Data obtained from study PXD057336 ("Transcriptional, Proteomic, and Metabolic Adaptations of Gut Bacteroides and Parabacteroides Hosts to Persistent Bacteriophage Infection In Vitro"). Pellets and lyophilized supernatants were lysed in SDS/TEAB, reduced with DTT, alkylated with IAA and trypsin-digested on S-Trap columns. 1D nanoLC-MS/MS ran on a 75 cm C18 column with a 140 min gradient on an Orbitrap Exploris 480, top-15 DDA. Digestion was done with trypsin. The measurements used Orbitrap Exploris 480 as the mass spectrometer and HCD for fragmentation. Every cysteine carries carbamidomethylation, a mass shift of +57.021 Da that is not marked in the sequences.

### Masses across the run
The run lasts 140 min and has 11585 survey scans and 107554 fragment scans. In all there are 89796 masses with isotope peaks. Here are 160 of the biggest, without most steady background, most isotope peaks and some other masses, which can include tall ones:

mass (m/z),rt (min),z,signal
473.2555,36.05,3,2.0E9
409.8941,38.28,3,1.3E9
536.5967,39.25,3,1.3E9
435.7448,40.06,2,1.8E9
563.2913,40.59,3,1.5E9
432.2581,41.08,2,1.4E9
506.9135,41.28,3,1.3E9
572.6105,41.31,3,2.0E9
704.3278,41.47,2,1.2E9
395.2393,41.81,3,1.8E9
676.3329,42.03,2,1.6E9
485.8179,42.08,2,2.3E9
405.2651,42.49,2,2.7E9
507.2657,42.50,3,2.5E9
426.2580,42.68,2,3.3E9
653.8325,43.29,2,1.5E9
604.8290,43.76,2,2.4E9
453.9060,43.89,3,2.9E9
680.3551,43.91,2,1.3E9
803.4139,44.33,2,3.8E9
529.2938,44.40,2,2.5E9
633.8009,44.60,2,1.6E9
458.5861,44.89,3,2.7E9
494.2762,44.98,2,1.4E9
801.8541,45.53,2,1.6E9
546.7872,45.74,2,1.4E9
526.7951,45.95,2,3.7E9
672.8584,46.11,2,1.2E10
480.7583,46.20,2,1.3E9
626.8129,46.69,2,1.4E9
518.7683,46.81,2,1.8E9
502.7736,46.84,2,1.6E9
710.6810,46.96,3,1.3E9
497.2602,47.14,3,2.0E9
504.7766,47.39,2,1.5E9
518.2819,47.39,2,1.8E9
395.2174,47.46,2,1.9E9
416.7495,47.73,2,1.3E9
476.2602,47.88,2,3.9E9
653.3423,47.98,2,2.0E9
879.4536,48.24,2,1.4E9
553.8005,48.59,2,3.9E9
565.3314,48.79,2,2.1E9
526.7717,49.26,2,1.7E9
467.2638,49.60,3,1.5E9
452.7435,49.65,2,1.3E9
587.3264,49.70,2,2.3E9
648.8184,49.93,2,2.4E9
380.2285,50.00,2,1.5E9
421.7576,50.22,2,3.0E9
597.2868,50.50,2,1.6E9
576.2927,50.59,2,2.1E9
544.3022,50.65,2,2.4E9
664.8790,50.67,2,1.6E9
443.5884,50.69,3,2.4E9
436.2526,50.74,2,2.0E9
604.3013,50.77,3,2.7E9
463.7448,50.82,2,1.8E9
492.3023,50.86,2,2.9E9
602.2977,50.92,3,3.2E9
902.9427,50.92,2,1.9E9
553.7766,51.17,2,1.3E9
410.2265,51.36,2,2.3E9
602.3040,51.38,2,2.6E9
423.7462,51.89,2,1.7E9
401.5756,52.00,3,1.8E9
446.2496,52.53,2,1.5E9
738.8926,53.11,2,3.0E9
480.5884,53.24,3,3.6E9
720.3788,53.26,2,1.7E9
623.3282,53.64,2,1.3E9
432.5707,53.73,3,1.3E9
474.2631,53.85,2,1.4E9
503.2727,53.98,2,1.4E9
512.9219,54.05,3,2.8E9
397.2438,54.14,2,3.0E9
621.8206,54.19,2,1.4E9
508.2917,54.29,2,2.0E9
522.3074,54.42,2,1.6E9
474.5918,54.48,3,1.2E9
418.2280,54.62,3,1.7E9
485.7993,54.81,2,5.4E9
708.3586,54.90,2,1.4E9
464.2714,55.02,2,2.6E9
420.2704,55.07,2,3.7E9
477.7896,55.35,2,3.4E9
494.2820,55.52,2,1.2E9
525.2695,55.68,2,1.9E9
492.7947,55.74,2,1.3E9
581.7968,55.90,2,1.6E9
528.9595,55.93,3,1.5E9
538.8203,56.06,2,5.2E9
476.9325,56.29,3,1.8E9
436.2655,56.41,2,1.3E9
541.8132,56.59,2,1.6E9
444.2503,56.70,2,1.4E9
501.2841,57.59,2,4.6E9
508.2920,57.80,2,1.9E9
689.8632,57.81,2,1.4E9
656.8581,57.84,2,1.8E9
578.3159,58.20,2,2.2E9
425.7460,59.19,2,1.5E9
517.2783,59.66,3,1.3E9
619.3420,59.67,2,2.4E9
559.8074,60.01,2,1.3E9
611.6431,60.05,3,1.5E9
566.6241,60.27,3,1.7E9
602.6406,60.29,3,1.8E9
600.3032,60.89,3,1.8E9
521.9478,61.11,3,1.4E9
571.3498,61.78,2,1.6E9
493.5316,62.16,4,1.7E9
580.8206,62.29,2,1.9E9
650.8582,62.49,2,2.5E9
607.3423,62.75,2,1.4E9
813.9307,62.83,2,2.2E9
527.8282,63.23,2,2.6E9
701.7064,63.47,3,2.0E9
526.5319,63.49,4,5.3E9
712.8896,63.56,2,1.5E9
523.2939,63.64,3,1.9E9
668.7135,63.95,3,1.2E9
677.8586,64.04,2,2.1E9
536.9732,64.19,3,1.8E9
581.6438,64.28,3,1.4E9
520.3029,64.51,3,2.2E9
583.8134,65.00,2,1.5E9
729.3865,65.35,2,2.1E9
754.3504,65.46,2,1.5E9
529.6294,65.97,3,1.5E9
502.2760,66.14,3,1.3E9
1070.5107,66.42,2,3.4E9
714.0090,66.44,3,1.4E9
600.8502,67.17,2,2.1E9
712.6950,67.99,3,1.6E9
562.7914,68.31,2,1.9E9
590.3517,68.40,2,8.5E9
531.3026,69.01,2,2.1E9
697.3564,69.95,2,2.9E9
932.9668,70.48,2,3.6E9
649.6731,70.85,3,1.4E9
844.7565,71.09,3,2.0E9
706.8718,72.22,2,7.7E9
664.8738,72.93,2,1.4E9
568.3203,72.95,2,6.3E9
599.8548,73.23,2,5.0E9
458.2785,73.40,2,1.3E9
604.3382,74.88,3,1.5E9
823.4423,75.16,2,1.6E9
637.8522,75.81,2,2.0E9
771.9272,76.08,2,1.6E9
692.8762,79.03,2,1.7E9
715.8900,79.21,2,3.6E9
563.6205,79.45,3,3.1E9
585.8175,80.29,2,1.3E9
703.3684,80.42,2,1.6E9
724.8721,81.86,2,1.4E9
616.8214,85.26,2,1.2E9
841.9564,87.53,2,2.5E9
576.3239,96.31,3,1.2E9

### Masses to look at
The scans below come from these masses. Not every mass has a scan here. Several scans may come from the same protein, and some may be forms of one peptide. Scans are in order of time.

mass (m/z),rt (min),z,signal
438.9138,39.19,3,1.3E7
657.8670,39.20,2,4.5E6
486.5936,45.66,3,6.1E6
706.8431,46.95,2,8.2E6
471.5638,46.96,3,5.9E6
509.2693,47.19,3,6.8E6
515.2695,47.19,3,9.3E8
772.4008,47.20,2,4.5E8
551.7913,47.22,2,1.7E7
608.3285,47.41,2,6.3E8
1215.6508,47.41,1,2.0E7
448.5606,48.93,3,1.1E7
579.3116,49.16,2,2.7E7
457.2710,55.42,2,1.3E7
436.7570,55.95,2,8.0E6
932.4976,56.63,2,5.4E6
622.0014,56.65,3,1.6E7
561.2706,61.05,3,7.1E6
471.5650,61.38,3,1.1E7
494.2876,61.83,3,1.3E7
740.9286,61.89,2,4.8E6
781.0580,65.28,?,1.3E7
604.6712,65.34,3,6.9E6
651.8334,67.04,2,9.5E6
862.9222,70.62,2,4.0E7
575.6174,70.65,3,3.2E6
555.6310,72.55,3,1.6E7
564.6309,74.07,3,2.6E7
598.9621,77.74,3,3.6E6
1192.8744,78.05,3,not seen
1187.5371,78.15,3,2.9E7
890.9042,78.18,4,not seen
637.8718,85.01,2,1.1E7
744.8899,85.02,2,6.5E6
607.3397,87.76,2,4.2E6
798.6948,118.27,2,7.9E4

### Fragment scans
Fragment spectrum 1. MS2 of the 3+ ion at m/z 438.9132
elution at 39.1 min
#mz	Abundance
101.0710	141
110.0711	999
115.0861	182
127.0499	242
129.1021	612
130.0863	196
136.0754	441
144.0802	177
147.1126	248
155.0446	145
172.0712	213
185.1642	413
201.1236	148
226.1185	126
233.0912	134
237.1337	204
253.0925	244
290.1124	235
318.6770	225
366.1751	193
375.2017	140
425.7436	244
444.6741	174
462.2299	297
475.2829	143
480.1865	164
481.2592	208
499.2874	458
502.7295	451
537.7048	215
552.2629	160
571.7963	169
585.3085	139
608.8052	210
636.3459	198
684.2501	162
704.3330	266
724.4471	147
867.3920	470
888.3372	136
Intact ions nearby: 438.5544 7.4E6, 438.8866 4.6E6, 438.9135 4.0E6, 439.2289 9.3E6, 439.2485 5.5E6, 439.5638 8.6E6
Peptide: HDLPQPRPLNK
Assignment confidence: 0.90
Source protein: Uncharacterized protein (DWZ32_09375, A0AB37MDT4, Bacteroides intestinalis)
Fragment assignments: y(1) 147.1126, y(6) 724.4471, y(8)(2+) 475.2829, b(2) 253.0925, b(2)(2+) 127.0499, b(3) 366.1751, y(1)-H2O 129.1021, y(1)-NH3 130.0863, imm. Q 101.0710, imm. H 110.0711

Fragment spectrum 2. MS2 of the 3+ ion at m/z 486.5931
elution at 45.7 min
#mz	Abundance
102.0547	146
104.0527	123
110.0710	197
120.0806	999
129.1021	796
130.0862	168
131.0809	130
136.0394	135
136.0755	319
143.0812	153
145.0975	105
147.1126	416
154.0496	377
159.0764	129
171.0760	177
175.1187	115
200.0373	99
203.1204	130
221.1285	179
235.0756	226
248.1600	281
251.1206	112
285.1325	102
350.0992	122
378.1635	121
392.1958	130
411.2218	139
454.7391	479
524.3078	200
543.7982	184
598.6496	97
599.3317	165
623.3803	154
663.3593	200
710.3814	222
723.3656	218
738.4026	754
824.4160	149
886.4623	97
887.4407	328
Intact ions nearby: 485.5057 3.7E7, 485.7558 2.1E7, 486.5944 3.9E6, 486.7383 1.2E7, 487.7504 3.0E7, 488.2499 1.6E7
Peptide: SGNLSLSNPDKGIR
Assignment confidence: 0.60
Source protein: L-rhamnose isomerase (rhaA, A0A412YLB4, Bacteroides intestinalis), if the peptide is right
Fragment assignments: y(1) 175.1187, y(8) 886.4623, y(10)(2+) 543.7982
Looks chimeric with: SM[Oxidation]DVYITK (2+), giving y(1) 147.1126, b(2) 235.0756, y(2) 248.1600, b(3) 350.0992, y(4) 524.3078, y(5) 623.3803, y(6) 738.4026

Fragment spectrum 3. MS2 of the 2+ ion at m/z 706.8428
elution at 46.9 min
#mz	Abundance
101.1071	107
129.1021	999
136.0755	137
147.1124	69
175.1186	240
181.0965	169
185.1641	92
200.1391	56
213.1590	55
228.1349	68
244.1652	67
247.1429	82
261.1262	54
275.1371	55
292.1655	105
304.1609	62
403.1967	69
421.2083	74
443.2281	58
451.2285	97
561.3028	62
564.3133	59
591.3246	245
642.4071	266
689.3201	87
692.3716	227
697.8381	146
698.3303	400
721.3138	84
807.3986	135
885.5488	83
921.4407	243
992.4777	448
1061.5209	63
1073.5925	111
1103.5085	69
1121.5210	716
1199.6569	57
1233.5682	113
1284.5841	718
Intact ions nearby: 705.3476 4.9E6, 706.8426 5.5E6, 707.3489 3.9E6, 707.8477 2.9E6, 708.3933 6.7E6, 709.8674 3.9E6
Peptide: KYEANDQLFER
Assignment confidence: 0.99
Source protein: L-rhamnose isomerase (rhaA, A0A412YLB4, Bacteroides intestinalis)
Fragment assignments: y(1) 175.1186, y(2) 304.1609, y(3) 451.2285, y(4) 564.3133, y(5) 692.3716, y(6) 807.3986, y(7) 921.4407, y(8) 992.4777, y(9) 1121.5210, y(10) 1284.5841, b(2) 292.1655, b(3) 421.2083, b(6) 721.3138, y(9)-H2O 1103.5085, b(2)-NH3 275.1371, b(3)-H2O 403.1967, a(1) 101.1071, precursor-H2O(2+) 697.8381, precursor-NH3(2+) 698.3303, imm. Y 136.0755

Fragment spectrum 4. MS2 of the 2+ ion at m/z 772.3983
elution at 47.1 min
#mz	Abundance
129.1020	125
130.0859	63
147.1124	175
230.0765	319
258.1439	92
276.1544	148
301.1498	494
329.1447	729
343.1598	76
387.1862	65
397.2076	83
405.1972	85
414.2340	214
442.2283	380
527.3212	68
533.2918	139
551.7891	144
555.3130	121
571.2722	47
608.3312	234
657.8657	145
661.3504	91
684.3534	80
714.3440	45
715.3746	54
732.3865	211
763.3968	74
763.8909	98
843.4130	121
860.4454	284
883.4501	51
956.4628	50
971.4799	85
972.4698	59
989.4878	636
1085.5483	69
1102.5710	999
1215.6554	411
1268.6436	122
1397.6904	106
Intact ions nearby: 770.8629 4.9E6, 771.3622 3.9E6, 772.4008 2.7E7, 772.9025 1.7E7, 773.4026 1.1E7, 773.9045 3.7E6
Peptide: GGDVILEQAQKEEK
Assignment confidence: 0.99
Source protein: Protein-export membrane protein SecG (DW712_02755, A0A414LHT4, Bacteroides intestinalis)
Fragment assignments: y(1) 147.1124, y(2) 276.1544, y(3) 405.1972, y(4) 533.2918, y(5) 661.3504, y(6) 732.3865, y(7) 860.4454, y(8) 989.4878, y(9) 1102.5710, y(9)(2+) 551.7891, y(10) 1215.6554, y(10)(2+) 608.3312, y(11)(2+) 657.8657, y(12)(2+) 715.3746, b(3) 230.0765, b(4) 329.1447, b(5) 442.2283, b(6) 555.3130, b(7) 684.3534, b(9) 883.4501, b(12) 1268.6436, b(13) 1397.6904, y(1)-H2O 129.1020, y(1)-NH3 130.0859, y(2)-H2O 258.1439, y(3)-H2O 387.1862, y(7)-NH3 843.4130, y(8)-H2O 971.4799, y(8)-NH3 972.4698, y(9)-NH3 1085.5483, a(4) 301.1498, a(5) 414.2340, a(6) 527.3212, precursor-H2O(2+) 763.3968, precursor-NH3(2+) 763.8909

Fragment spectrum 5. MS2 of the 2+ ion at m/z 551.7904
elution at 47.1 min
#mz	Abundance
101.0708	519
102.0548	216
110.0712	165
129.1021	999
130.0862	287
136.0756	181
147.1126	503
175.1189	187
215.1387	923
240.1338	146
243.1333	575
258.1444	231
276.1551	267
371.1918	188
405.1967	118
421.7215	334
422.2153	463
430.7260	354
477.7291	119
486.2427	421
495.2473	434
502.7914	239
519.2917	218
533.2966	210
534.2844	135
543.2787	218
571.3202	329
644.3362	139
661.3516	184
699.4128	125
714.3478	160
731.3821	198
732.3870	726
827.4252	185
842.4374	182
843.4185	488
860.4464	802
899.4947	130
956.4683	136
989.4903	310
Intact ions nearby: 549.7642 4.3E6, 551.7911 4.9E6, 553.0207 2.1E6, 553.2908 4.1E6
Against scan 4, the neutral mass is about 441.22 Da lighter. The two peak together, so the shorter may have broken off the longer in the ion source. Recurring here: scan 4's y(1), y(2), y(3), y(4), y(5), y(6), y(7) and y(8). Shifted by that mass: scan 4's b(7) to 243.1333 (b(2) here), b(12) to 827.4252 (b(7) here), b(13) to 956.4683 (b(8) here).
Peptide: LEQAQKEEK
Assignment confidence: 0.99
Source protein: Protein-export membrane protein SecG (DW712_02755, A0A414LHT4, Bacteroides intestinalis)
Fragment assignments: y(1) 147.1126, y(2) 276.1551, y(3) 405.1967, y(4) 533.2966, y(5) 661.3516, y(6) 732.3870, y(7) 860.4464, y(7)(2+) 430.7260, y(8) 989.4903, y(8)(2+) 495.2473, b(2) 243.1333, b(3) 371.1918, b(7) 827.4252, b(8) 956.4683, y(1)-H2O 129.1021, y(1)-NH3 130.0862, y(2)-H2O 258.1444, y(7)-H2O 842.4374, y(7)-NH3 843.4185, y(7)-H2O(2+) 421.7215, y(7)-NH3(2+) 422.2153, y(8)-H2O(2+) 486.2427, a(2) 215.1387, precursor-NH3(2+) 543.2787, imm. Q 101.0708, imm. E 102.0548

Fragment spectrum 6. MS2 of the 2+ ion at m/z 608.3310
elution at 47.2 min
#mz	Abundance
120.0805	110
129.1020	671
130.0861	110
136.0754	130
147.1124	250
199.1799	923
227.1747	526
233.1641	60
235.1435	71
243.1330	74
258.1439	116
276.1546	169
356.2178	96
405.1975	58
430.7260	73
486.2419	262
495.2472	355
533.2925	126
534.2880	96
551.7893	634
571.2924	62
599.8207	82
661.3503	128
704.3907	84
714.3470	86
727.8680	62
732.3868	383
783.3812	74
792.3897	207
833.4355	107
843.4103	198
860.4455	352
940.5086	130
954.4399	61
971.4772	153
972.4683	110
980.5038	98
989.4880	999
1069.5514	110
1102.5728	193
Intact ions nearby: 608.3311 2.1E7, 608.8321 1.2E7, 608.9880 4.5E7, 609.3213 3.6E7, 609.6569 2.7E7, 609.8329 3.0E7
Compared with scan 5, this peptide measures about 113.08 Da heavier. Shared peaks include that scan's y(3), y(4), y(5), y(6), y(7), y(7)(2+), y(8) and y(8)(2+). Shifted by that mass: scan 5's b(2) to 356.2178 (b(3) here), b(7) to 940.5086 (b(8) here), b(8) to 1069.5514 (b(9) here).
Peptide: ILEQAQKEEK
Assignment confidence: 0.99
Source protein: Protein-export membrane protein SecG (DW712_02755, A0A414LHT4, Bacteroides intestinalis)
Fragment assignments: y(1) 147.1124, y(2) 276.1546, y(3) 405.1975, y(4) 533.2925, y(5) 661.3503, y(6) 732.3868, y(7) 860.4455, y(7)(2+) 430.7260, y(8) 989.4880, y(8)(2+) 495.2472, y(9) 1102.5728, y(9)(2+) 551.7893, b(2) 227.1747, b(3) 356.2178, b(8) 940.5086, b(9) 1069.5514, y(1)-H2O 129.1020, y(1)-NH3 130.0861, y(2)-H2O 258.1439, y(8)-H2O 971.4772, y(8)-NH3 972.4683, y(8)-H2O(2+) 486.2419, a(2) 199.1799, precursor-NH3(2+) 599.8207, internal LE 243.1330

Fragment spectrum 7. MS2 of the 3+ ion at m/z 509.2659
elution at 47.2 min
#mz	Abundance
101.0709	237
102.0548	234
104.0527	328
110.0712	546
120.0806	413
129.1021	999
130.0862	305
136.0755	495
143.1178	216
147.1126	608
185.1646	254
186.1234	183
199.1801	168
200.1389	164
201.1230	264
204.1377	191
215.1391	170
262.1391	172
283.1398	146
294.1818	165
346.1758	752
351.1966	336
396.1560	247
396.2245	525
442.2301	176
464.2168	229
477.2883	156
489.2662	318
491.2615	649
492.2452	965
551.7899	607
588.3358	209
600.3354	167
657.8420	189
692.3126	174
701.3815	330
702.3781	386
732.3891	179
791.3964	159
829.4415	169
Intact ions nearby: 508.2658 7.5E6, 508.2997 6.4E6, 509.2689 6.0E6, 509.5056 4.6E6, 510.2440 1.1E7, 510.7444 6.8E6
Peptide: GGD[Dehydrated]VILEQAQKEEK
Assignment confidence: 0.30
Other contenders: GGDVILE[Dehydrated]QAQKEEK [0.05]
Source protein: Protein-export membrane protein SecG (DW712_02755, A0A414LHT4, Bacteroides intestinalis), if the peptide is right
Fragment assignments, assuming the first: y(1) 147.1126, y(6) 732.3891, y(9)(2+) 551.7899, y(1)-H2O 129.1021, y(1)-NH3 130.0862, imm. Q 101.0709, imm. E 102.0548

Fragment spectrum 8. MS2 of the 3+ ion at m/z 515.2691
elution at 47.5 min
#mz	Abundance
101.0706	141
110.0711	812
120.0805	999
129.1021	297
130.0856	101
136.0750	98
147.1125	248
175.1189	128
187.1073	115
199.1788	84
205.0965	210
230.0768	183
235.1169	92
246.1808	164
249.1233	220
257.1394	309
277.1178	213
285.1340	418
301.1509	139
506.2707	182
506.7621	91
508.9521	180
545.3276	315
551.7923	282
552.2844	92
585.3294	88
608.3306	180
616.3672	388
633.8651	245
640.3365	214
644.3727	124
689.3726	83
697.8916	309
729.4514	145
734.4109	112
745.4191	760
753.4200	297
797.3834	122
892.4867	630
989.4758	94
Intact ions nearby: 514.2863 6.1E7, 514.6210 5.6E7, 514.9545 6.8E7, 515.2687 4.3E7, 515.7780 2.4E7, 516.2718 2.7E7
Same neutral mass as scan 4, at another charge and at about the same time. Shared peaks include scan 4's b(3), y(1), y(9)(2+) and y(10)(2+).
Peptide: GGDVILEQAQKEEK
Assignment confidence: 0.90
Source protein: Protein-export membrane protein SecG (DW712_02755, A0A414LHT4, Bacteroides intestinalis)
Fragment assignments: y(1) 147.1125, y(9)(2+) 551.7923, y(10)(2+) 608.3306, b(3) 230.0768, y(1)-H2O 129.1021, y(1)-NH3 130.0856, imm. Q 101.0706

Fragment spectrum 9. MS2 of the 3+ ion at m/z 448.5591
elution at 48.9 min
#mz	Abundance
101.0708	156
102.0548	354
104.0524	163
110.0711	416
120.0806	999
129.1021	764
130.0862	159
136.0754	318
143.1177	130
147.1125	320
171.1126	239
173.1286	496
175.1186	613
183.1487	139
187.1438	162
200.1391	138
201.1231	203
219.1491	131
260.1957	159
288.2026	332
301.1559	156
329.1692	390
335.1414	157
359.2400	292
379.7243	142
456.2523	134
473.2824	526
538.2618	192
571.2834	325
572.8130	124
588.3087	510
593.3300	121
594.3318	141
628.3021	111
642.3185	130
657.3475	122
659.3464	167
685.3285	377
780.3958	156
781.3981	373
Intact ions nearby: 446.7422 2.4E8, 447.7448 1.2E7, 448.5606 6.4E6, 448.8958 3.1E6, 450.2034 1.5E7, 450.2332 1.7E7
Peptide: TLHEGFADNALR
Assignment confidence: 0.99
Source protein: Transcription-repair-coupling factor (mfd, A0A6N2SUJ3, Bacteroides intestinalis)
Fragment assignments: y(1) 175.1186, y(2) 288.2026, y(3) 359.2400, y(4) 473.2824, y(5) 588.3087, y(6) 659.3464, b(5) 538.2618, b(6) 685.3285, y(4)-NH3 456.2523, y(5)-NH3 571.2834, y(6)-NH3 642.3185, a(2) 187.1438, imm. E 102.0548, imm. H 110.0711, imm. F 120.0806

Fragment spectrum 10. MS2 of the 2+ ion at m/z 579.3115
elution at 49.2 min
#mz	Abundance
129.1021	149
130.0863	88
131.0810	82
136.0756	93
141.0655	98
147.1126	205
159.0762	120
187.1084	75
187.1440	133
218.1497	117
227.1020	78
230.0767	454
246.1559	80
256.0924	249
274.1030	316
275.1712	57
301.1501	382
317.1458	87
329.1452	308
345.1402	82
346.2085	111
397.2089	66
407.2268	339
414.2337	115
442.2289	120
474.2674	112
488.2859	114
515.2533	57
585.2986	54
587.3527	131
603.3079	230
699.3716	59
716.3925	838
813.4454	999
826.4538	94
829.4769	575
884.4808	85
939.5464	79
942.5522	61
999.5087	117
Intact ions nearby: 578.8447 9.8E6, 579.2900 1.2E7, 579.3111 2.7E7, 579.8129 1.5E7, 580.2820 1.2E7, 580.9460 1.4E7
Relative to scan 4, the neutral mass is about 386.17 Da lighter. Shared peaks include that scan's b(3), b(4), b(5) and y(1). Shifted by that mass: scan 4's y(5) to 275.1712 (y(2) here), y(6) to 346.2085 (y(3) here), y(7) to 474.2674 (y(4) here), y(8) to 603.3079 (y(5) here), y(9) to 716.3925 (y(6) here).
Peptide: GGDVILEQAQK
Assignment confidence: 0.99
Source protein: Protein-export membrane protein SecG (DW712_02755, A0A414LHT4, Bacteroides intestinalis)
Fragment assignments: y(1) 147.1126, y(2) 275.1712, y(3) 346.2085, y(4) 474.2674, y(5) 603.3079, y(6) 716.3925, y(7) 829.4769, b(3) 230.0767, b(4) 329.1452, b(5) 442.2289, y(1)-H2O 129.1021, y(1)-NH3 130.0863, y(5)-H2O 585.2986, y(6)-NH3 699.3716, a(4) 301.1501, a(5) 414.2337
Looks chimeric with: GTDAPEVIEAR (2+), giving b(2) 159.0762, y(2) 246.1559, b(3) 274.1030, b(4) 345.1402, y(4) 488.2859, y(5) 587.3527, y(7) 813.4454, y(8) 884.4808, y(9) 999.5087

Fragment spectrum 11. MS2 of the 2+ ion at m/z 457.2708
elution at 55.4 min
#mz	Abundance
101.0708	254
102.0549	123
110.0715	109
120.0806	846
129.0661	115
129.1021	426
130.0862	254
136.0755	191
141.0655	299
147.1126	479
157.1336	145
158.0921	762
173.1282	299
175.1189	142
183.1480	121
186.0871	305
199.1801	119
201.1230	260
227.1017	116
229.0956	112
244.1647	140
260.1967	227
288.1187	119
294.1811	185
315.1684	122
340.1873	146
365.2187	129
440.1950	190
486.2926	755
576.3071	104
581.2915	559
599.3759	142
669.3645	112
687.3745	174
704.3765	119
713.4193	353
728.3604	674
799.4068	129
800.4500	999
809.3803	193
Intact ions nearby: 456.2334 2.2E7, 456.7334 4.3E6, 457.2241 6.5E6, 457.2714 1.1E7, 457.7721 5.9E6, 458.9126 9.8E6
Peptide: ISNLPELK
Assignment confidence: 0.99
Source protein: Transcription-repair-coupling factor (mfd, A0A6N2SUJ3, Bacteroides intestinalis)
Fragment assignments: y(1) 147.1126, y(2) 260.1967, y(4) 486.2926, y(5) 599.3759, y(6) 713.4193, y(7) 800.4500, b(2) 201.1230, b(3) 315.1684, y(1)-H2O 129.1021, y(1)-NH3 130.0862, a(2) 173.1282, internal LPE 340.1873, imm. E 102.0549

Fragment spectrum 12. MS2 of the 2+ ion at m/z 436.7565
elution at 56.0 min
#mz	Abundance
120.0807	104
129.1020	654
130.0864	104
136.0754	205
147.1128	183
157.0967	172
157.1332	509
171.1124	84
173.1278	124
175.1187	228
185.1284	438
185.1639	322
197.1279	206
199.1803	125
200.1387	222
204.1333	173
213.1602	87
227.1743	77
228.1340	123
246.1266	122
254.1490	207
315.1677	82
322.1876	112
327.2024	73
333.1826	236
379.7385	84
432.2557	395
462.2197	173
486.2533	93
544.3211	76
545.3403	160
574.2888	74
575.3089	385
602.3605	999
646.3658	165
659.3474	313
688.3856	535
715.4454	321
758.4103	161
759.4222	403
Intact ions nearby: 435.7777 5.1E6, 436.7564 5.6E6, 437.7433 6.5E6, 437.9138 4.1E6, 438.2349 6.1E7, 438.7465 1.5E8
Peptide: LALLEEGK
Assignment confidence: 0.99
Source protein: L-rhamnose isomerase (rhaA, A0A412YLB4, Bacteroides intestinalis)
Fragment assignments: y(1) 147.1128, y(2) 204.1333, y(3) 333.1826, y(4) 462.2197, y(5) 575.3089, y(6) 688.3856, y(7) 759.4222, b(2) 185.1284, y(1)-H2O 129.1020, y(1)-NH3 130.0864, y(3)-H2O 315.1677, a(2) 157.1332

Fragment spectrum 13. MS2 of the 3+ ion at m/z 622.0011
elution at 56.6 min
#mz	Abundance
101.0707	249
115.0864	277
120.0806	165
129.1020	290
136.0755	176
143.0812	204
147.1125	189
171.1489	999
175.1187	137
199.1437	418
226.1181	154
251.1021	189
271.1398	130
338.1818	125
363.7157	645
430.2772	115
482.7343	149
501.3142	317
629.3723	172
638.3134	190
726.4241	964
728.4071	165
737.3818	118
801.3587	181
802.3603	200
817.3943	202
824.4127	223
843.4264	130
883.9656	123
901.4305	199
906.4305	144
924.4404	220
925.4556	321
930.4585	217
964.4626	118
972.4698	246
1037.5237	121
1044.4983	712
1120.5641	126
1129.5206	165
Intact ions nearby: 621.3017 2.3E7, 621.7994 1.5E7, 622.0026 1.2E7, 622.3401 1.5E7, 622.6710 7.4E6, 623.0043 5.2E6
Peptide: IQTVHDETLTPQAIAAR
Assignment confidence: 0.90
Source protein: Transcription-repair-coupling factor (mfd, A0A6N2SUJ3, Bacteroides intestinalis)
Fragment assignments: y(1) 175.1187, y(4) 430.2772, y(5) 501.3142, y(6) 629.3723, y(7) 726.4241, y(7)(2+) 363.7157, b(8) 924.4404, b(9) 1037.5237, b(8)-H2O 906.4305, b(10)-H2O 1120.5641, internal TVH 338.1818, imm. Q 101.0707
Looks chimeric with: IGM[Oxidation]TSVFSAEGK (2+), giving y(1) 147.1125, y(6) 638.3134, y(7) 737.3818, y(8) 824.4127, y(9) 925.4556, y(11) 1129.5206

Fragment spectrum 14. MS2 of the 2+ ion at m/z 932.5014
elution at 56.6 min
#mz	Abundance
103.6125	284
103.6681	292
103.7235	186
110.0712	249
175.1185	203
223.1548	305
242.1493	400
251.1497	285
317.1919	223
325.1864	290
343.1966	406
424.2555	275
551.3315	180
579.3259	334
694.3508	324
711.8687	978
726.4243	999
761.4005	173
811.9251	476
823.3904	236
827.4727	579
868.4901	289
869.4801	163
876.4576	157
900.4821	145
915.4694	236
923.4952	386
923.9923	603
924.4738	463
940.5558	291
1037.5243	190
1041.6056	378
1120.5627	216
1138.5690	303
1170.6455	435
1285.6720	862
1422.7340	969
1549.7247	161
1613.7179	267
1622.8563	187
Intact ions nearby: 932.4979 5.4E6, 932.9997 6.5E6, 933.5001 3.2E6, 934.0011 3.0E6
The same neutral mass as scan 13, at another charge and at about the same time. The peaks in common include that scan's b(9), y(1) and y(7).
Peptide: IQTVHDETLTPQAIAAR
Assignment confidence: 0.99
Source protein: Transcription-repair-coupling factor (mfd, A0A6N2SUJ3, Bacteroides intestinalis)
Fragment assignments: y(1) 175.1185, y(3) 317.1919, y(7) 726.4243, y(8) 827.4727, y(9) 940.5558, y(10) 1041.6056, y(11) 1170.6455, y(12) 1285.6720, y(13) 1422.7340, y(13)(2+) 711.8687, y(14)(2+) 761.4005, y(15) 1622.8563, y(15)(2+) 811.9251, b(2) 242.1493, b(3) 343.1966, b(5) 579.3259, b(6) 694.3508, b(7) 823.3904, b(9) 1037.5243, b(10) 1138.5690, b(3)-H2O 325.1864, b(4)-H2O 424.2555, b(10)-H2O 1120.5627, a(5) 551.3315, precursor-H2O(2+) 923.4952, precursor-NH3(2+) 923.9923, imm. H 110.0712

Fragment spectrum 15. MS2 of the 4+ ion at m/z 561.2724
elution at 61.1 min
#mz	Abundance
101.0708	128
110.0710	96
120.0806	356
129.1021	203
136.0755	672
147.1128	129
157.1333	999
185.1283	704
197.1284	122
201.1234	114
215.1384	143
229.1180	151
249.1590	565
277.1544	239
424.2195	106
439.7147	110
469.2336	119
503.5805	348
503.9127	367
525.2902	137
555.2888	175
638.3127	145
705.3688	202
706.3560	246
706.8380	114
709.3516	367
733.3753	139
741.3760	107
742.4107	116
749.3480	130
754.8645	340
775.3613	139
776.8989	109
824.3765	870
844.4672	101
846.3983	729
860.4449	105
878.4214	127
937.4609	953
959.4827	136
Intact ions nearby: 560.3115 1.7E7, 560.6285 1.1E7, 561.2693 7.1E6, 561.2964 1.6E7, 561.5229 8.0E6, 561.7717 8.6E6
Peptide: ELNQFTPGDYVVHTDHGVGR as its M+1 isotope
Assignment confidence: 0.55
Source protein: Transcription-repair-coupling factor (mfd, A0A6N2SUJ3, Bacteroides intestinalis), if the peptide is right
Fragment assignments: y(5) 525.2902, y(8) 878.4214, y(8)(2+) 439.7147, y(14)(2+) 754.8645, y(14)(3+) 503.5805, y(9)-H2O 959.4827, a(2) 215.1384, imm. Q 101.0708, imm. H 110.0710, imm. F 120.0806, imm. Y 136.0755, y(14)(3+)+i 503.9127

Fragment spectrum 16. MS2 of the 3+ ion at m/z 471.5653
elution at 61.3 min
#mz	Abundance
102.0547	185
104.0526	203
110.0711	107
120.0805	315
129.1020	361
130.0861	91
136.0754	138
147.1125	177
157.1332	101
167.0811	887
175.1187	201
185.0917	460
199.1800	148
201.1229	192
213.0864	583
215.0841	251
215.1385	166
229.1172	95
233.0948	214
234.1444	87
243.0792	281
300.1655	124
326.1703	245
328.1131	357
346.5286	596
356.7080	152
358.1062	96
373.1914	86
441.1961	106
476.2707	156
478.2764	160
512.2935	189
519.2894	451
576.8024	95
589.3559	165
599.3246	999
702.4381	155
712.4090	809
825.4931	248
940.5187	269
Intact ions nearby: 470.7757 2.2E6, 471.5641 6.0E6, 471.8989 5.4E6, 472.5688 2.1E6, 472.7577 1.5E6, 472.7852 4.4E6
Peptide: EMDPDIISSHIR
Assignment confidence: 0.99
Source protein: Uncharacterized protein (DWZ32_09375, A0AB37MDT4, Bacteroides intestinalis)
Fragment assignments: y(1) 175.1187, y(4) 512.2935, y(5) 599.3246, y(5)(2+) 300.1655, y(6) 712.4090, y(6)(2+) 356.7080, y(7) 825.4931, y(8) 940.5187, y(9)(2+) 519.2894, y(9)(3+) 346.5286, y(10)(2+) 576.8024, b(2)-H2O 243.0792, b(3)-H2O 358.1062, a(1) 102.0547, a(2) 233.0948, internal DP-CO 185.0917, internal IS 201.1229, internal DP 213.0864, internal DI 229.1172, internal PDI 326.1703, internal DPD 328.1131, internal DPDI 441.1961, imm. M 104.0526, imm. H 110.0711

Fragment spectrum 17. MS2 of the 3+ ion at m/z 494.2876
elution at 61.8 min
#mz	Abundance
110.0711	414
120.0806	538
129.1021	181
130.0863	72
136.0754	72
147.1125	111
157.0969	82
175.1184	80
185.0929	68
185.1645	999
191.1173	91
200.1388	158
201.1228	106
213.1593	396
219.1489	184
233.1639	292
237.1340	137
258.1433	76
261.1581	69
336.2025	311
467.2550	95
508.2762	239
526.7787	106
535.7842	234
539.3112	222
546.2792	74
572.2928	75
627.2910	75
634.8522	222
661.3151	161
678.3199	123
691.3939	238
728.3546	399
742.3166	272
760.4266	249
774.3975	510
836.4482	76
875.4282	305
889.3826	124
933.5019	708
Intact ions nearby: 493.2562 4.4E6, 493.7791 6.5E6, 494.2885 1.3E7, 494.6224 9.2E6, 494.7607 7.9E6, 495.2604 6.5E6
Peptide: VLVVHPFAETIQK
Assignment confidence: 0.95
Source protein: Uncharacterized protein (DWZ32_09375, A0AB37MDT4, Bacteroides intestinalis)
Fragment assignments: y(1) 147.1125, y(7) 836.4482, y(8) 933.5019, y(8)(2+) 467.2550, y(9)(2+) 535.7842, y(11)(2+) 634.8522, y(12)(2+) 691.3939, b(2) 213.1593, y(1)-H2O 129.1021, y(1)-NH3 130.0863, y(2)-NH3 258.1433, y(9)-H2O(2+) 526.7787, a(2) 185.1645, internal VH 237.1340, internal VVH 336.2025, imm. H 110.0711, imm. F 120.0806

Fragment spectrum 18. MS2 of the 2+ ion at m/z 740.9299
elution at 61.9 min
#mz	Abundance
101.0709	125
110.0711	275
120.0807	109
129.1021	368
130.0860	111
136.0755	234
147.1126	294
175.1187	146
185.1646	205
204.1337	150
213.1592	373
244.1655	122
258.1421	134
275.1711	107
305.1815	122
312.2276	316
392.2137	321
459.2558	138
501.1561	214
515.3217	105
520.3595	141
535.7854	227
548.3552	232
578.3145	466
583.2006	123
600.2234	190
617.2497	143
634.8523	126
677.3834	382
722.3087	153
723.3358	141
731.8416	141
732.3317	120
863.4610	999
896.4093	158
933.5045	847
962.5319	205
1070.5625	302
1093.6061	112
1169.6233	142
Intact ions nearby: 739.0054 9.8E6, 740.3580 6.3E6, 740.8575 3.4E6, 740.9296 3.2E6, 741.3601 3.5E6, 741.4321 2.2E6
Same neutral mass as scan 17, in a different charge state and at about the same time. The peaks in common include scan 17's b(2), y(1), y(8), y(9)(2+) and y(11)(2+).
Peptide: VLVVHPFAETIQK
Assignment confidence: 0.98
Source protein: Uncharacterized protein (DWZ32_09375, A0AB37MDT4, Bacteroides intestinalis)
Fragment assignments: y(1) 147.1126, y(2) 275.1711, y(8) 933.5045, y(9) 1070.5625, y(9)(2+) 535.7854, y(10) 1169.6233, y(11)(2+) 634.8523, b(2) 213.1592, b(3) 312.2276, b(5) 548.3552, b(10) 1093.6061, y(1)-H2O 129.1021, y(1)-NH3 130.0860, y(2)-NH3 258.1421, a(2) 185.1646, a(5) 520.3595, imm. Q 101.0709, imm. H 110.0711, imm. F 120.0807
Looks chimeric with: SSDNNVWVSVSTGK (2+), giving y(2) 204.1337, y(3) 305.1815, y(4) 392.2137, y(6) 578.3145, b(6) 617.2497, y(7) 677.3834, y(8) 863.4610, y(9) 962.5319

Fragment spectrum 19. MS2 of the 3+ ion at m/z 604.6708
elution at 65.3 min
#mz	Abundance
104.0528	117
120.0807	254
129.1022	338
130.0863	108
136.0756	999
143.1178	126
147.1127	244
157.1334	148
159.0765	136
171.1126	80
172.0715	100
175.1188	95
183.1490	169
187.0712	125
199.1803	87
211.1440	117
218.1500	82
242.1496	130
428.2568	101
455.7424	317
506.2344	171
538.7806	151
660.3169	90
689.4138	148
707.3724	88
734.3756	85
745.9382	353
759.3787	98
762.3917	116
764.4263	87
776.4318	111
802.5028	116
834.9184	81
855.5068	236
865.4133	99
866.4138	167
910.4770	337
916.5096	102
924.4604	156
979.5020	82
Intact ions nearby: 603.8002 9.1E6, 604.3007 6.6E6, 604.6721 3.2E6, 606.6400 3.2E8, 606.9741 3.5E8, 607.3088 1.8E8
Peptide: TGYPVQHNILSATVIAK
Assignment confidence: 0.90
Source protein: FAD:protein FMN transferase (apbE_2, A0A6N2XE50, Bacteroides intestinalis)
Fragment assignments: y(1) 147.1127, y(2) 218.1500, y(7) 689.4138, y(8) 802.5028, y(14)(2+) 745.9382, b(2) 159.0765, y(1)-H2O 129.1022, y(1)-NH3 130.0863, imm. Y 136.0756

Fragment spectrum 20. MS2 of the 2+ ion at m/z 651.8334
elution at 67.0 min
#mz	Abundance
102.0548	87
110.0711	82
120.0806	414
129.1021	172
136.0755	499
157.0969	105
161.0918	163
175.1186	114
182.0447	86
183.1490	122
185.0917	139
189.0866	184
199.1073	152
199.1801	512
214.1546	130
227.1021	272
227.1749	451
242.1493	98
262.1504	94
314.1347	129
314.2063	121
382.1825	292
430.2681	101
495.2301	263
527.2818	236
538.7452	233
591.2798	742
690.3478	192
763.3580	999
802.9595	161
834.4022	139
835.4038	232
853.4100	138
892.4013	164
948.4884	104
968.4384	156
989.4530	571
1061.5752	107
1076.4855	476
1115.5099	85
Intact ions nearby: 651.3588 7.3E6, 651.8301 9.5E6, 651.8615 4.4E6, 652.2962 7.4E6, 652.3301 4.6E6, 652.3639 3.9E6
Peptide: LLSPEPCMLSR
Assignment confidence: 0.99
Source protein: Uncharacterized protein (DWZ32_09375, A0AB37MDT4, Bacteroides intestinalis)
Fragment assignments: y(1) 175.1186, y(2) 262.1504, y(6) 763.3580, y(6)(2+) 382.1825, y(7) 892.4013, y(8) 989.4530, y(8)(2+) 495.2301, y(9) 1076.4855, y(9)(2+) 538.7452, b(2) 227.1749, b(3) 314.2063, a(2) 199.1801, internal SP-CO 157.0969, internal SP 185.0917, internal PE-CO 199.1073, internal PE 227.1021, internal SPE 314.1347, imm. E 102.0548
Looks chimeric with: TSFDYVPEM[Oxidation]AK (2+), giving b(2) 189.0866, y(5) 591.2798, y(6) 690.3478, y(7) 853.4100, y(8) 968.4384, y(9) 1115.5099

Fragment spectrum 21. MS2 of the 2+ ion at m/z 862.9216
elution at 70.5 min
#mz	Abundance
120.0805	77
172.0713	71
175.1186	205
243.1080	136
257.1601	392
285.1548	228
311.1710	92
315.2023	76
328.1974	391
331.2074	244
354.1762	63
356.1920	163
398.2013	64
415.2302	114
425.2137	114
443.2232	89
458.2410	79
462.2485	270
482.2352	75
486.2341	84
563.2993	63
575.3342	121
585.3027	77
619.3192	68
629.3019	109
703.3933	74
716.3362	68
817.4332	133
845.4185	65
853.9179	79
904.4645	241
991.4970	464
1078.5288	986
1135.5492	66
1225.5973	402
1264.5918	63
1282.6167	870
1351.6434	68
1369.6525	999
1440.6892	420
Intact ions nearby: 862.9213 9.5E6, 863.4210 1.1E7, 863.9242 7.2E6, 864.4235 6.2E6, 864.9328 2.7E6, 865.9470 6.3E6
Peptide: GGGLASGFSSSNQIMGVR
Assignment confidence: 0.99
Source protein: Protein-export membrane protein SecG (DW712_02755, A0A414LHT4, Bacteroides intestinalis)
Fragment assignments: y(1) 175.1186, y(3) 331.2074, y(4) 462.2485, y(5) 575.3342, y(6) 703.3933, y(7) 817.4332, y(8) 904.4645, y(9) 991.4970, y(10) 1078.5288, y(11) 1225.5973, y(12) 1282.6167, y(13) 1369.6525, y(14) 1440.6892, b(3) 172.0713, b(4) 285.1548, b(5) 356.1920, b(6) 443.2232, y(2)-NH3 257.1601, y(13)-H2O 1351.6434, b(6)-H2O 425.2137, b(7)-H2O 482.2352, b(8)-H2O 629.3019, b(9)-H2O 716.3362, a(5) 328.1974, a(6) 415.2302, precursor-H2O(2+) 853.9179, internal NQ 243.1080, imm. F 120.0805

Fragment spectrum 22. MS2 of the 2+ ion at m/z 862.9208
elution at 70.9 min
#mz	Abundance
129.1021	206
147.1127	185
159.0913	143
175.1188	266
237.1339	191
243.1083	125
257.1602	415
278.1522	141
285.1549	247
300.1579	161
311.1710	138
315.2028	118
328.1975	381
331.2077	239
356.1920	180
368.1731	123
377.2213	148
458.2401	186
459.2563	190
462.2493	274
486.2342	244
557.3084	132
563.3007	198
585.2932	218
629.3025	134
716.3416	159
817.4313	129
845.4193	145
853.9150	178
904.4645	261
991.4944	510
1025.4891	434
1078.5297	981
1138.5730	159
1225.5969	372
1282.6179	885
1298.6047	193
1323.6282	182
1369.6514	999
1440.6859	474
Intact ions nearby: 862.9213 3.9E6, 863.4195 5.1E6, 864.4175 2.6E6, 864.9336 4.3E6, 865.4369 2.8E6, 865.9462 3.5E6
The same precursor as scan 21 and at about the same time. The peaks in common include scan 21's y(7), y(8), y(9), y(10), y(11), y(12), y(13) and y(14).
Peptide: GGGLASGFSSSNQIMGVR
Assignment confidence: 0.99
Source protein: Protein-export membrane protein SecG (DW712_02755, A0A414LHT4, Bacteroides intestinalis)
Fragment assignments: y(1) 175.1188, y(3) 331.2077, y(4) 462.2493, y(7) 817.4313, y(8) 904.4645, y(9) 991.4944, y(10) 1078.5297, y(11) 1225.5969, y(12) 1282.6179, y(13) 1369.6514, y(14) 1440.6859, b(4) 285.1549, b(5) 356.1920, y(2)-NH3 257.1602, b(8)-H2O 629.3025, b(9)-H2O 716.3416, a(5) 328.1975, precursor-H2O(2+) 853.9150, internal NQ 243.1083

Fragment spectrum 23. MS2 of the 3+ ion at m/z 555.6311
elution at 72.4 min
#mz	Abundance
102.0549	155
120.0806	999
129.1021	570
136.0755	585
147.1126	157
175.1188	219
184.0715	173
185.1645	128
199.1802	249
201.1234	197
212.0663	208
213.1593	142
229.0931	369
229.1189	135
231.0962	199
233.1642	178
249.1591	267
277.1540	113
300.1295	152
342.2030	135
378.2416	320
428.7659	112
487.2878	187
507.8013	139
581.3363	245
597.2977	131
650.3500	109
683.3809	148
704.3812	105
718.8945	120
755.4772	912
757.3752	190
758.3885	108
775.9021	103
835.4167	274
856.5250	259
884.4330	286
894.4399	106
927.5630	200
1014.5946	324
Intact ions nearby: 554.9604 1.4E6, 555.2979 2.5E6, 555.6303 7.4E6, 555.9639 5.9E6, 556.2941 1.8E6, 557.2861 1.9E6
Peptide: NNAGFFSATPELLKR
Assignment confidence: 0.99
Source protein: Uncharacterized protein (DWZ32_09375, A0AB37MDT4, Bacteroides intestinalis)
Fragment assignments: y(1) 175.1188, y(6) 755.4772, y(6)(2+) 378.2416, y(7) 856.5250, y(7)(2+) 428.7659, y(8) 927.5630, y(9) 1014.5946, y(9)(2+) 507.8013, y(10)(2+) 581.3363, y(12)(2+) 683.3809, y(13)(2+) 718.8945, b(2) 229.0931, b(3) 300.1295, b(2)-NH3 212.0663, imm. E 102.0549, imm. F 120.0806

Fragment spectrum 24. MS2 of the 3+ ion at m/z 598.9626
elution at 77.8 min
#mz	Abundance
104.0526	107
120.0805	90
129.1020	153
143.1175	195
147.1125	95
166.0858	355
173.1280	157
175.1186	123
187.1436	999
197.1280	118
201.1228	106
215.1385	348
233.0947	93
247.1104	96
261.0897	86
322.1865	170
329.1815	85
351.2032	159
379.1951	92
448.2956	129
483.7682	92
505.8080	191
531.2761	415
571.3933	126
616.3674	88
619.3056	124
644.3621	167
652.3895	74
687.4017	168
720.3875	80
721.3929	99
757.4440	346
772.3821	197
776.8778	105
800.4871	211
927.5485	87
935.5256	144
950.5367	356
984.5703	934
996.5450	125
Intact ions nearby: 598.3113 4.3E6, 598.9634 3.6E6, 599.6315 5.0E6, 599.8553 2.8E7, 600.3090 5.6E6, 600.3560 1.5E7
Peptide: ELDSLTLDKDVEDFR
Assignment confidence: 0.90
Source protein: Transcription-repair-coupling factor (mfd, A0A6N2SUJ3, Bacteroides intestinalis)
Fragment assignments: y(1) 175.1186, y(2) 322.1865, y(10)(2+) 619.3056, y(13)(2+) 776.8778, a(2) 215.1385, imm. F 120.0805
Looks chimeric with: TIGGIIIPDTAK (2+), giving y(1) 147.1125, b(4) 329.1815, y(5) 531.2761, y(6) 644.3621, y(7) 757.4440, y(9) 927.5485, y(10) 984.5703

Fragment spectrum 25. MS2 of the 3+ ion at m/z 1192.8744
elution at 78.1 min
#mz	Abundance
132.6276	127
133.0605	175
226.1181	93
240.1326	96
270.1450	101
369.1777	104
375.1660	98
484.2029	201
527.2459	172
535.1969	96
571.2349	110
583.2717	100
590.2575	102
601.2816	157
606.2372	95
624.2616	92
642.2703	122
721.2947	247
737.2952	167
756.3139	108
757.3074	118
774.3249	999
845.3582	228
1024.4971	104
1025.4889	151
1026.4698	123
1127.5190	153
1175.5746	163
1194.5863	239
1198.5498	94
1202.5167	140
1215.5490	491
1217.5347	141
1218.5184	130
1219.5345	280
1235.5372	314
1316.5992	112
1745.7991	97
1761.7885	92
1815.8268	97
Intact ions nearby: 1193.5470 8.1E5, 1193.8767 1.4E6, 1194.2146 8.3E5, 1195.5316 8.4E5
Peptide: TNPYNM[Oxidation]PTGTAAPQTEAPATTETPATTAPAAEDSAN
Assignment confidence: 0.90
Source protein: Protein-export membrane protein SecG (DW712_02755, A0A414LHT4, Bacteroides intestinalis)
Fragment assignments: y(1) 133.0605, y(5) 535.1969, y(6) 606.2372, y(8) 774.3249, y(9) 845.3582, y(13) 1215.5490, y(14) 1316.5992, y(19) 1815.8268, b(5) 590.2575, b(6) 737.2952, b(12) 1235.5372, b(17) 1761.7885, y(8)-H2O 756.3139, y(8)-NH3 757.3074, b(12)-H2O 1217.5347, b(12)-NH3 1218.5184, internal PQ 226.1181, internal AAP 240.1326, internal PAT 270.1450, internal EAPA 369.1777, internal NPY 375.1660, internal PAAED 484.2029, internal PQTEA 527.2459, internal PAAEDS 571.2349, internal PATTET 601.2816

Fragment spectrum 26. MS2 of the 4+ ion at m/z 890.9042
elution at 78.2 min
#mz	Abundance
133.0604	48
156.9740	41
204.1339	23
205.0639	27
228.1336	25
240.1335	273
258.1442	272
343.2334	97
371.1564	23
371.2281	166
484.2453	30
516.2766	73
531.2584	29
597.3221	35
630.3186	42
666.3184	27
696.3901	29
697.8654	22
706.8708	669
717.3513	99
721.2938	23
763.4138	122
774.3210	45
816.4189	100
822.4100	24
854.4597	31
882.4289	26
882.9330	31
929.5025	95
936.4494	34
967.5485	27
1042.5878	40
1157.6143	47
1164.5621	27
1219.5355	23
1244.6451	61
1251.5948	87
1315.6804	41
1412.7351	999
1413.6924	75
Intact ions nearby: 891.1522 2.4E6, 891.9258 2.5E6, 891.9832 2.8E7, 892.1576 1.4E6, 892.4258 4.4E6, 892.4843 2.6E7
Against scan 25, this peptide measures about 16.01 Da lighter. Recurring here: scan 25's y(1) and y(8). Shifted by that mass: that scan's b(6) to 721.2938, b(12) to 1219.5355.
Peptide: TNPYNMPTGTAAPQTEAPATTETPATTAPAAEDSAN
Assignment confidence: 0.60
Source protein: Protein-export membrane protein SecG (DW712_02755, A0A414LHT4, Bacteroides intestinalis), if the peptide is right
Fragment assignments: y(1) 133.0604, y(8) 774.3210, b(6) 721.2938, b(12) 1219.5355
Looks chimeric with: GM[Oxidation]LNVSDLNGVNTFER (2+), giving b(2) 205.0639, b(5) 531.2584, y(5) 666.3184, y(7) 822.4100, y(8) 936.4494, y(10) 1164.5621, y(11) 1251.5948

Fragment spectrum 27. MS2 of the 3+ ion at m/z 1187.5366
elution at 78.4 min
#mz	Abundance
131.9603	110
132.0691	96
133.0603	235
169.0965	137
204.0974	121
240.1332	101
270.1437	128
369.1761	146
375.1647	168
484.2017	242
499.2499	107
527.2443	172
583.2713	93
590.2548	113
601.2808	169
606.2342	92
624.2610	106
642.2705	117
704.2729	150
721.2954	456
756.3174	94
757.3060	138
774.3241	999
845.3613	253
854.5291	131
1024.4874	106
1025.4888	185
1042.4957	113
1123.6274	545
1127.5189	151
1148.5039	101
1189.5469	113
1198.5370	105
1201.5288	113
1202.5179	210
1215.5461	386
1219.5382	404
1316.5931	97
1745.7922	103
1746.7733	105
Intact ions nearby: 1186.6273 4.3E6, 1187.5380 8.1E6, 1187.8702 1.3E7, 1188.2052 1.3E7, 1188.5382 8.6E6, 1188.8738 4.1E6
Relative to scan 25, the neutral mass is about 16.01 Da lighter. Shared peaks include that scan's b(5), y(1), y(6), y(8), y(9) and y(13). Moved by the same mass: that scan's b(6) to 721.2954, b(12) to 1219.5382.
Peptide: TNPYNMPTGTAAPQTEAPATTETPATTAPAAEDSAN
Assignment confidence: 0.90
Source protein: Protein-export membrane protein SecG (DW712_02755, A0A414LHT4, Bacteroides intestinalis)
Fragment assignments: y(1) 133.0603, y(2) 204.0974, y(6) 606.2342, y(8) 774.3241, y(9) 845.3613, y(13) 1215.5461, b(5) 590.2548, b(6) 721.2954, b(11) 1148.5039, b(12) 1219.5382, b(13) 1316.5931, y(8)-H2O 756.3174, b(6)-NH3 704.2729, b(12)-H2O 1201.5288, b(12)-NH3 1202.5179, internal AP 169.0965, internal AAP 240.1332, internal PAT 270.1437, internal EAPA 369.1761, internal NPY 375.1647, internal PAAED 484.2017, internal PTGTAA 499.2499, internal PQTEA 527.2443, internal PATTET 601.2808

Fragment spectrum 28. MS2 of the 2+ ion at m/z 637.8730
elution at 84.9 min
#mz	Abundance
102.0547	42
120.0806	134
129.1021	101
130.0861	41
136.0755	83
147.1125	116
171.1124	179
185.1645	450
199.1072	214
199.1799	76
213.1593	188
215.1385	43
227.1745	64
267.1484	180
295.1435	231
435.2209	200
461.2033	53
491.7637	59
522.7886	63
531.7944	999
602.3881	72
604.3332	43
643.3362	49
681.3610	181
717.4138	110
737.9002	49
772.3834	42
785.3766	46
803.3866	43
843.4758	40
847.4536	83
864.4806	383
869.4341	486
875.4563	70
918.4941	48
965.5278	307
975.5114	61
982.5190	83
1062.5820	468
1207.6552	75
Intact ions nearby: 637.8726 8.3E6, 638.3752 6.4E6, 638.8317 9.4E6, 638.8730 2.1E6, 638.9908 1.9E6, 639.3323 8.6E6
Peptide: VLPTFDLQTIK
Assignment confidence: 0.99
Source protein: Uncharacterized protein (DWZ32_09375, A0AB37MDT4, Bacteroides intestinalis)
Fragment assignments: y(1) 147.1125, y(5) 602.3881, y(6) 717.4138, y(7) 864.4806, y(8) 965.5278, y(9) 1062.5820, y(9)(2+) 531.7944, b(2) 213.1593, y(1)-H2O 129.1021, y(1)-NH3 130.0861, y(7)-NH3 847.4536, y(9)-H2O(2+) 522.7886, a(2) 185.1645, internal PT-CO 171.1124, internal PT 199.1072, internal TI 215.1385, internal PTFD 461.2033, imm. F 120.0806
Looks chimeric with: FFLPEEEIPR (2+), giving b(2) 295.1435, y(5) 643.3362, y(6) 772.3834, y(7) 869.4341, y(8) 982.5190

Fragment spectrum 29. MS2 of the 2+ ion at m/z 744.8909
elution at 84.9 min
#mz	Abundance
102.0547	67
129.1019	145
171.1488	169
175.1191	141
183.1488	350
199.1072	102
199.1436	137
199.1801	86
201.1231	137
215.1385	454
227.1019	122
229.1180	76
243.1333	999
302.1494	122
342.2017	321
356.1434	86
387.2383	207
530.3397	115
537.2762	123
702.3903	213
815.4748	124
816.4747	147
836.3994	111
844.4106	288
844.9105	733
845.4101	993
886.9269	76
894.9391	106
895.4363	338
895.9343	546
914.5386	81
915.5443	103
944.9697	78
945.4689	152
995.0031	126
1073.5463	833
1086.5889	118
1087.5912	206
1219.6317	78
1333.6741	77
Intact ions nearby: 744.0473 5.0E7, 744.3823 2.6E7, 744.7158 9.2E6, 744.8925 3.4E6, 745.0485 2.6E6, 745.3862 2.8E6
Peptide: FGPIPSETEELLR as its M+1 isotope
Assignment confidence: 0.75
Source protein: Transcription-repair-coupling factor (mfd, A0A6N2SUJ3, Bacteroides intestinalis), if the peptide is right
Fragment assignments: y(1) 175.1191, y(9) 1073.5463, y(9)(2+) 537.2762, b(3) 302.1494, imm. E 102.0547

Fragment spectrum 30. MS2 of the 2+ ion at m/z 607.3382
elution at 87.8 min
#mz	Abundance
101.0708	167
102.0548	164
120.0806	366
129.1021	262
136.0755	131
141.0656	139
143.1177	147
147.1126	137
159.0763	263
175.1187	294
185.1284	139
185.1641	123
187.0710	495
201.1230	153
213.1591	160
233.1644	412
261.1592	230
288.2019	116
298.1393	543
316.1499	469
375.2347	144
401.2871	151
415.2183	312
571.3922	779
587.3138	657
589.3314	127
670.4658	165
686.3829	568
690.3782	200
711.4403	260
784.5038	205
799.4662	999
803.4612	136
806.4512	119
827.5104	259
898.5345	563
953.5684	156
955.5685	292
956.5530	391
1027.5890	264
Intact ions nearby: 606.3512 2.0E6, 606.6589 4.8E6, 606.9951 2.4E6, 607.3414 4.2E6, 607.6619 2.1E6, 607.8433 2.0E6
Peptide: DSIVIVPDLSR
Assignment confidence: 0.90
Source protein: Transcription-repair-coupling factor (mfd, A0A6N2SUJ3, Bacteroides intestinalis)
Fragment assignments: y(1) 175.1187, y(3) 375.2347, y(5) 587.3138, y(6) 686.3829, y(7) 799.4662, y(8) 898.5345, b(3) 316.1499, b(4) 415.2183, b(3)-H2O 298.1393

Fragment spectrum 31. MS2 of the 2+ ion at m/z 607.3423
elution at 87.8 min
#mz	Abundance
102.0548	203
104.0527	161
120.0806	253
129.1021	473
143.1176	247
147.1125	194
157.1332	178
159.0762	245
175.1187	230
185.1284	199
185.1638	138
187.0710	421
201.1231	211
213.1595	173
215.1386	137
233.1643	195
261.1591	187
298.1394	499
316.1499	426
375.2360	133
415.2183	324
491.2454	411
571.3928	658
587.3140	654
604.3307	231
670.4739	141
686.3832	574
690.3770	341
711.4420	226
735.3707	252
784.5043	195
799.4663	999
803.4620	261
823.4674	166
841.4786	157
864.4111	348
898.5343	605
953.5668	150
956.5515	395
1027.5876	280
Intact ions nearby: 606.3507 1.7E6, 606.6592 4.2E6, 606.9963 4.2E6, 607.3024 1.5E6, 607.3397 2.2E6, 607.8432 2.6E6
Same precursor as scan 30 and at about the same time. Recurring here: scan 30's b(3), b(4), y(1), y(3), y(5), y(6), y(7) and y(8).
Peptide: DSIVIVPDLSR
Assignment confidence: 0.99
Source protein: Transcription-repair-coupling factor (mfd, A0A6N2SUJ3, Bacteroides intestinalis)
Fragment assignments: y(1) 175.1187, y(3) 375.2360, y(5) 587.3140, y(6) 686.3832, y(7) 799.4663, y(8) 898.5343, b(3) 316.1499, b(4) 415.2183, b(3)-H2O 298.1394
Looks chimeric with: GLKLEQATIEMLGTADK (3+), giving y(1) 147.1125, y(5) 491.2454, y(6) 604.3307, y(7) 735.3707, b(8) 841.4786, y(8) 864.4111

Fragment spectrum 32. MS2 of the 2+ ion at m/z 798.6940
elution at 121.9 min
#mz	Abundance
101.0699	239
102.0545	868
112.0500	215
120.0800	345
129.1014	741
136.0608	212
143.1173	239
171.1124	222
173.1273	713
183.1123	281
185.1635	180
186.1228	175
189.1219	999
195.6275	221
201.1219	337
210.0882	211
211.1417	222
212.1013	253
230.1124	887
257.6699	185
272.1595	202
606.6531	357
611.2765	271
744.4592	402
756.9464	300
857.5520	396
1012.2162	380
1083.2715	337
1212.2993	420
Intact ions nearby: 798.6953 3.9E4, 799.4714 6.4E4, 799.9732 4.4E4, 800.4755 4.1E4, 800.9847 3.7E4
Peptide: no reliable match

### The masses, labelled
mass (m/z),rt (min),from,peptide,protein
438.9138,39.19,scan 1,HDLPQPRPLNK,Uncharacterized protein (A0AB37MDT4)
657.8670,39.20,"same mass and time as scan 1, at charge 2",HDLPQPRPLNK,Uncharacterized protein (A0AB37MDT4)
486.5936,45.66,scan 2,SGNLSLSNPDKGIR (uncertain),"rhaA, if the peptide is right"
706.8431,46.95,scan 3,KYEANDQLFER,rhaA
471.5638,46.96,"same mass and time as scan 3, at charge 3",KYEANDQLFER,rhaA
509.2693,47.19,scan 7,GGD[Dehydrated]VILEQAQKEEK (only a guess),"Protein-export membrane protein SecG (A0A414LHT4), if the peptide is right"
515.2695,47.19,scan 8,GGDVILEQAQKEEK,Protein-export membrane protein SecG (A0A414LHT4)
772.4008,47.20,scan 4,GGDVILEQAQKEEK,Protein-export membrane protein SecG (A0A414LHT4)
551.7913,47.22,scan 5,LEQAQKEEK,Protein-export membrane protein SecG (A0A414LHT4)
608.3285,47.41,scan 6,ILEQAQKEEK,Protein-export membrane protein SecG (A0A414LHT4)
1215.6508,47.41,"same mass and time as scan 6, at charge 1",ILEQAQKEEK,Protein-export membrane protein SecG (A0A414LHT4)
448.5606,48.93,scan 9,TLHEGFADNALR,mfd
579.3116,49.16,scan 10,GGDVILEQAQK,Protein-export membrane protein SecG (A0A414LHT4)
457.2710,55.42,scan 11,ISNLPELK,mfd
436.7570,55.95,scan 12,LALLEEGK,rhaA
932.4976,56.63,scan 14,IQTVHDETLTPQAIAAR,mfd
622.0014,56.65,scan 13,IQTVHDETLTPQAIAAR,mfd
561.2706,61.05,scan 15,ELNQFTPGDYVVHTDHGVGR as its M+1 isotope (uncertain),"mfd, if the peptide is right"
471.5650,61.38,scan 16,EMDPDIISSHIR,Uncharacterized protein (A0AB37MDT4)
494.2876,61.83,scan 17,VLVVHPFAETIQK,Uncharacterized protein (A0AB37MDT4)
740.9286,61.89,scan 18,VLVVHPFAETIQK,Uncharacterized protein (A0AB37MDT4)
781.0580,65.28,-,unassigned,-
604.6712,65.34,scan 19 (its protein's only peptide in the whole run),TGYPVQHNILSATVIAK,FAD:protein FMN transferase (A0A6N2XE50) (rests on one peptide)
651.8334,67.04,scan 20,LLSPEPCMLSR,Uncharacterized protein (A0AB37MDT4)
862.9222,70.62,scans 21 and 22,GGGLASGFSSSNQIMGVR,Protein-export membrane protein SecG (A0A414LHT4)
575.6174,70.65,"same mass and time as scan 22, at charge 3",GGGLASGFSSSNQIMGVR,Protein-export membrane protein SecG (A0A414LHT4)
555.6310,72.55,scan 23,NNAGFFSATPELLKR,Uncharacterized protein (A0AB37MDT4)
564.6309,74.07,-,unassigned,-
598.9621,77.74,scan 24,ELDSLTLDKDVEDFR,mfd
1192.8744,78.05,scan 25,TNPYNM[Oxidation]PTGTAAPQTEAPATTETPATTAPAAEDSAN,Protein-export membrane protein SecG (A0A414LHT4)
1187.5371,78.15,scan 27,TNPYNMPTGTAAPQTEAPATTETPATTAPAAEDSAN,Protein-export membrane protein SecG (A0A414LHT4)
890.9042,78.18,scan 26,TNPYNMPTGTAAPQTEAPATTETPATTAPAAEDSAN (uncertain),"Protein-export membrane protein SecG (A0A414LHT4), if the peptide is right"
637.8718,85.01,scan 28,VLPTFDLQTIK,Uncharacterized protein (A0AB37MDT4)
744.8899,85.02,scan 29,FGPIPSETEELLR as its M+1 isotope (uncertain),"mfd, if the peptide is right"
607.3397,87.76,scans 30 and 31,DSIVIVPDLSR,mfd
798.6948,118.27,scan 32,unassigned,-

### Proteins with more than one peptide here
- Scans 1, 16, 17, 18, 20, 23 and 28: 6 peptides of Uncharacterized protein (DWZ32_09375, A0AB37MDT4, Bacteroides intestinalis). These scans cover residues 20-42, 45-55, 100-114, 172-184 and 198-208 of its 323 residues.
- Scans 3 and 12: 2 peptides of L-rhamnose isomerase (rhaA, A0A412YLB4, Bacteroides intestinalis). These scans cover residues 360-378 of its 417 residues. Scan 2 may belong here too.
- Scans 4, 5, 6, 8, 10, 21, 22, 25 and 27: 6 peptides of Protein-export membrane protein SecG (DW712_02755, A0A414LHT4, Bacteroides intestinalis). These scans cover residues 27-44 and 79-128 of its 128 residues. Scans 7 and 26 may belong here too.
- Scans 9, 11, 13, 14, 24, 30 and 31: 5 peptides of Transcription-repair-coupling factor (mfd, A0A6N2SUJ3, Bacteroides intestinalis). These scans cover residues 224-234, 269-285, 392-403, 783-790 and 1006-1020 of its 1131 residues. Scans 15 and 29 may belong here too.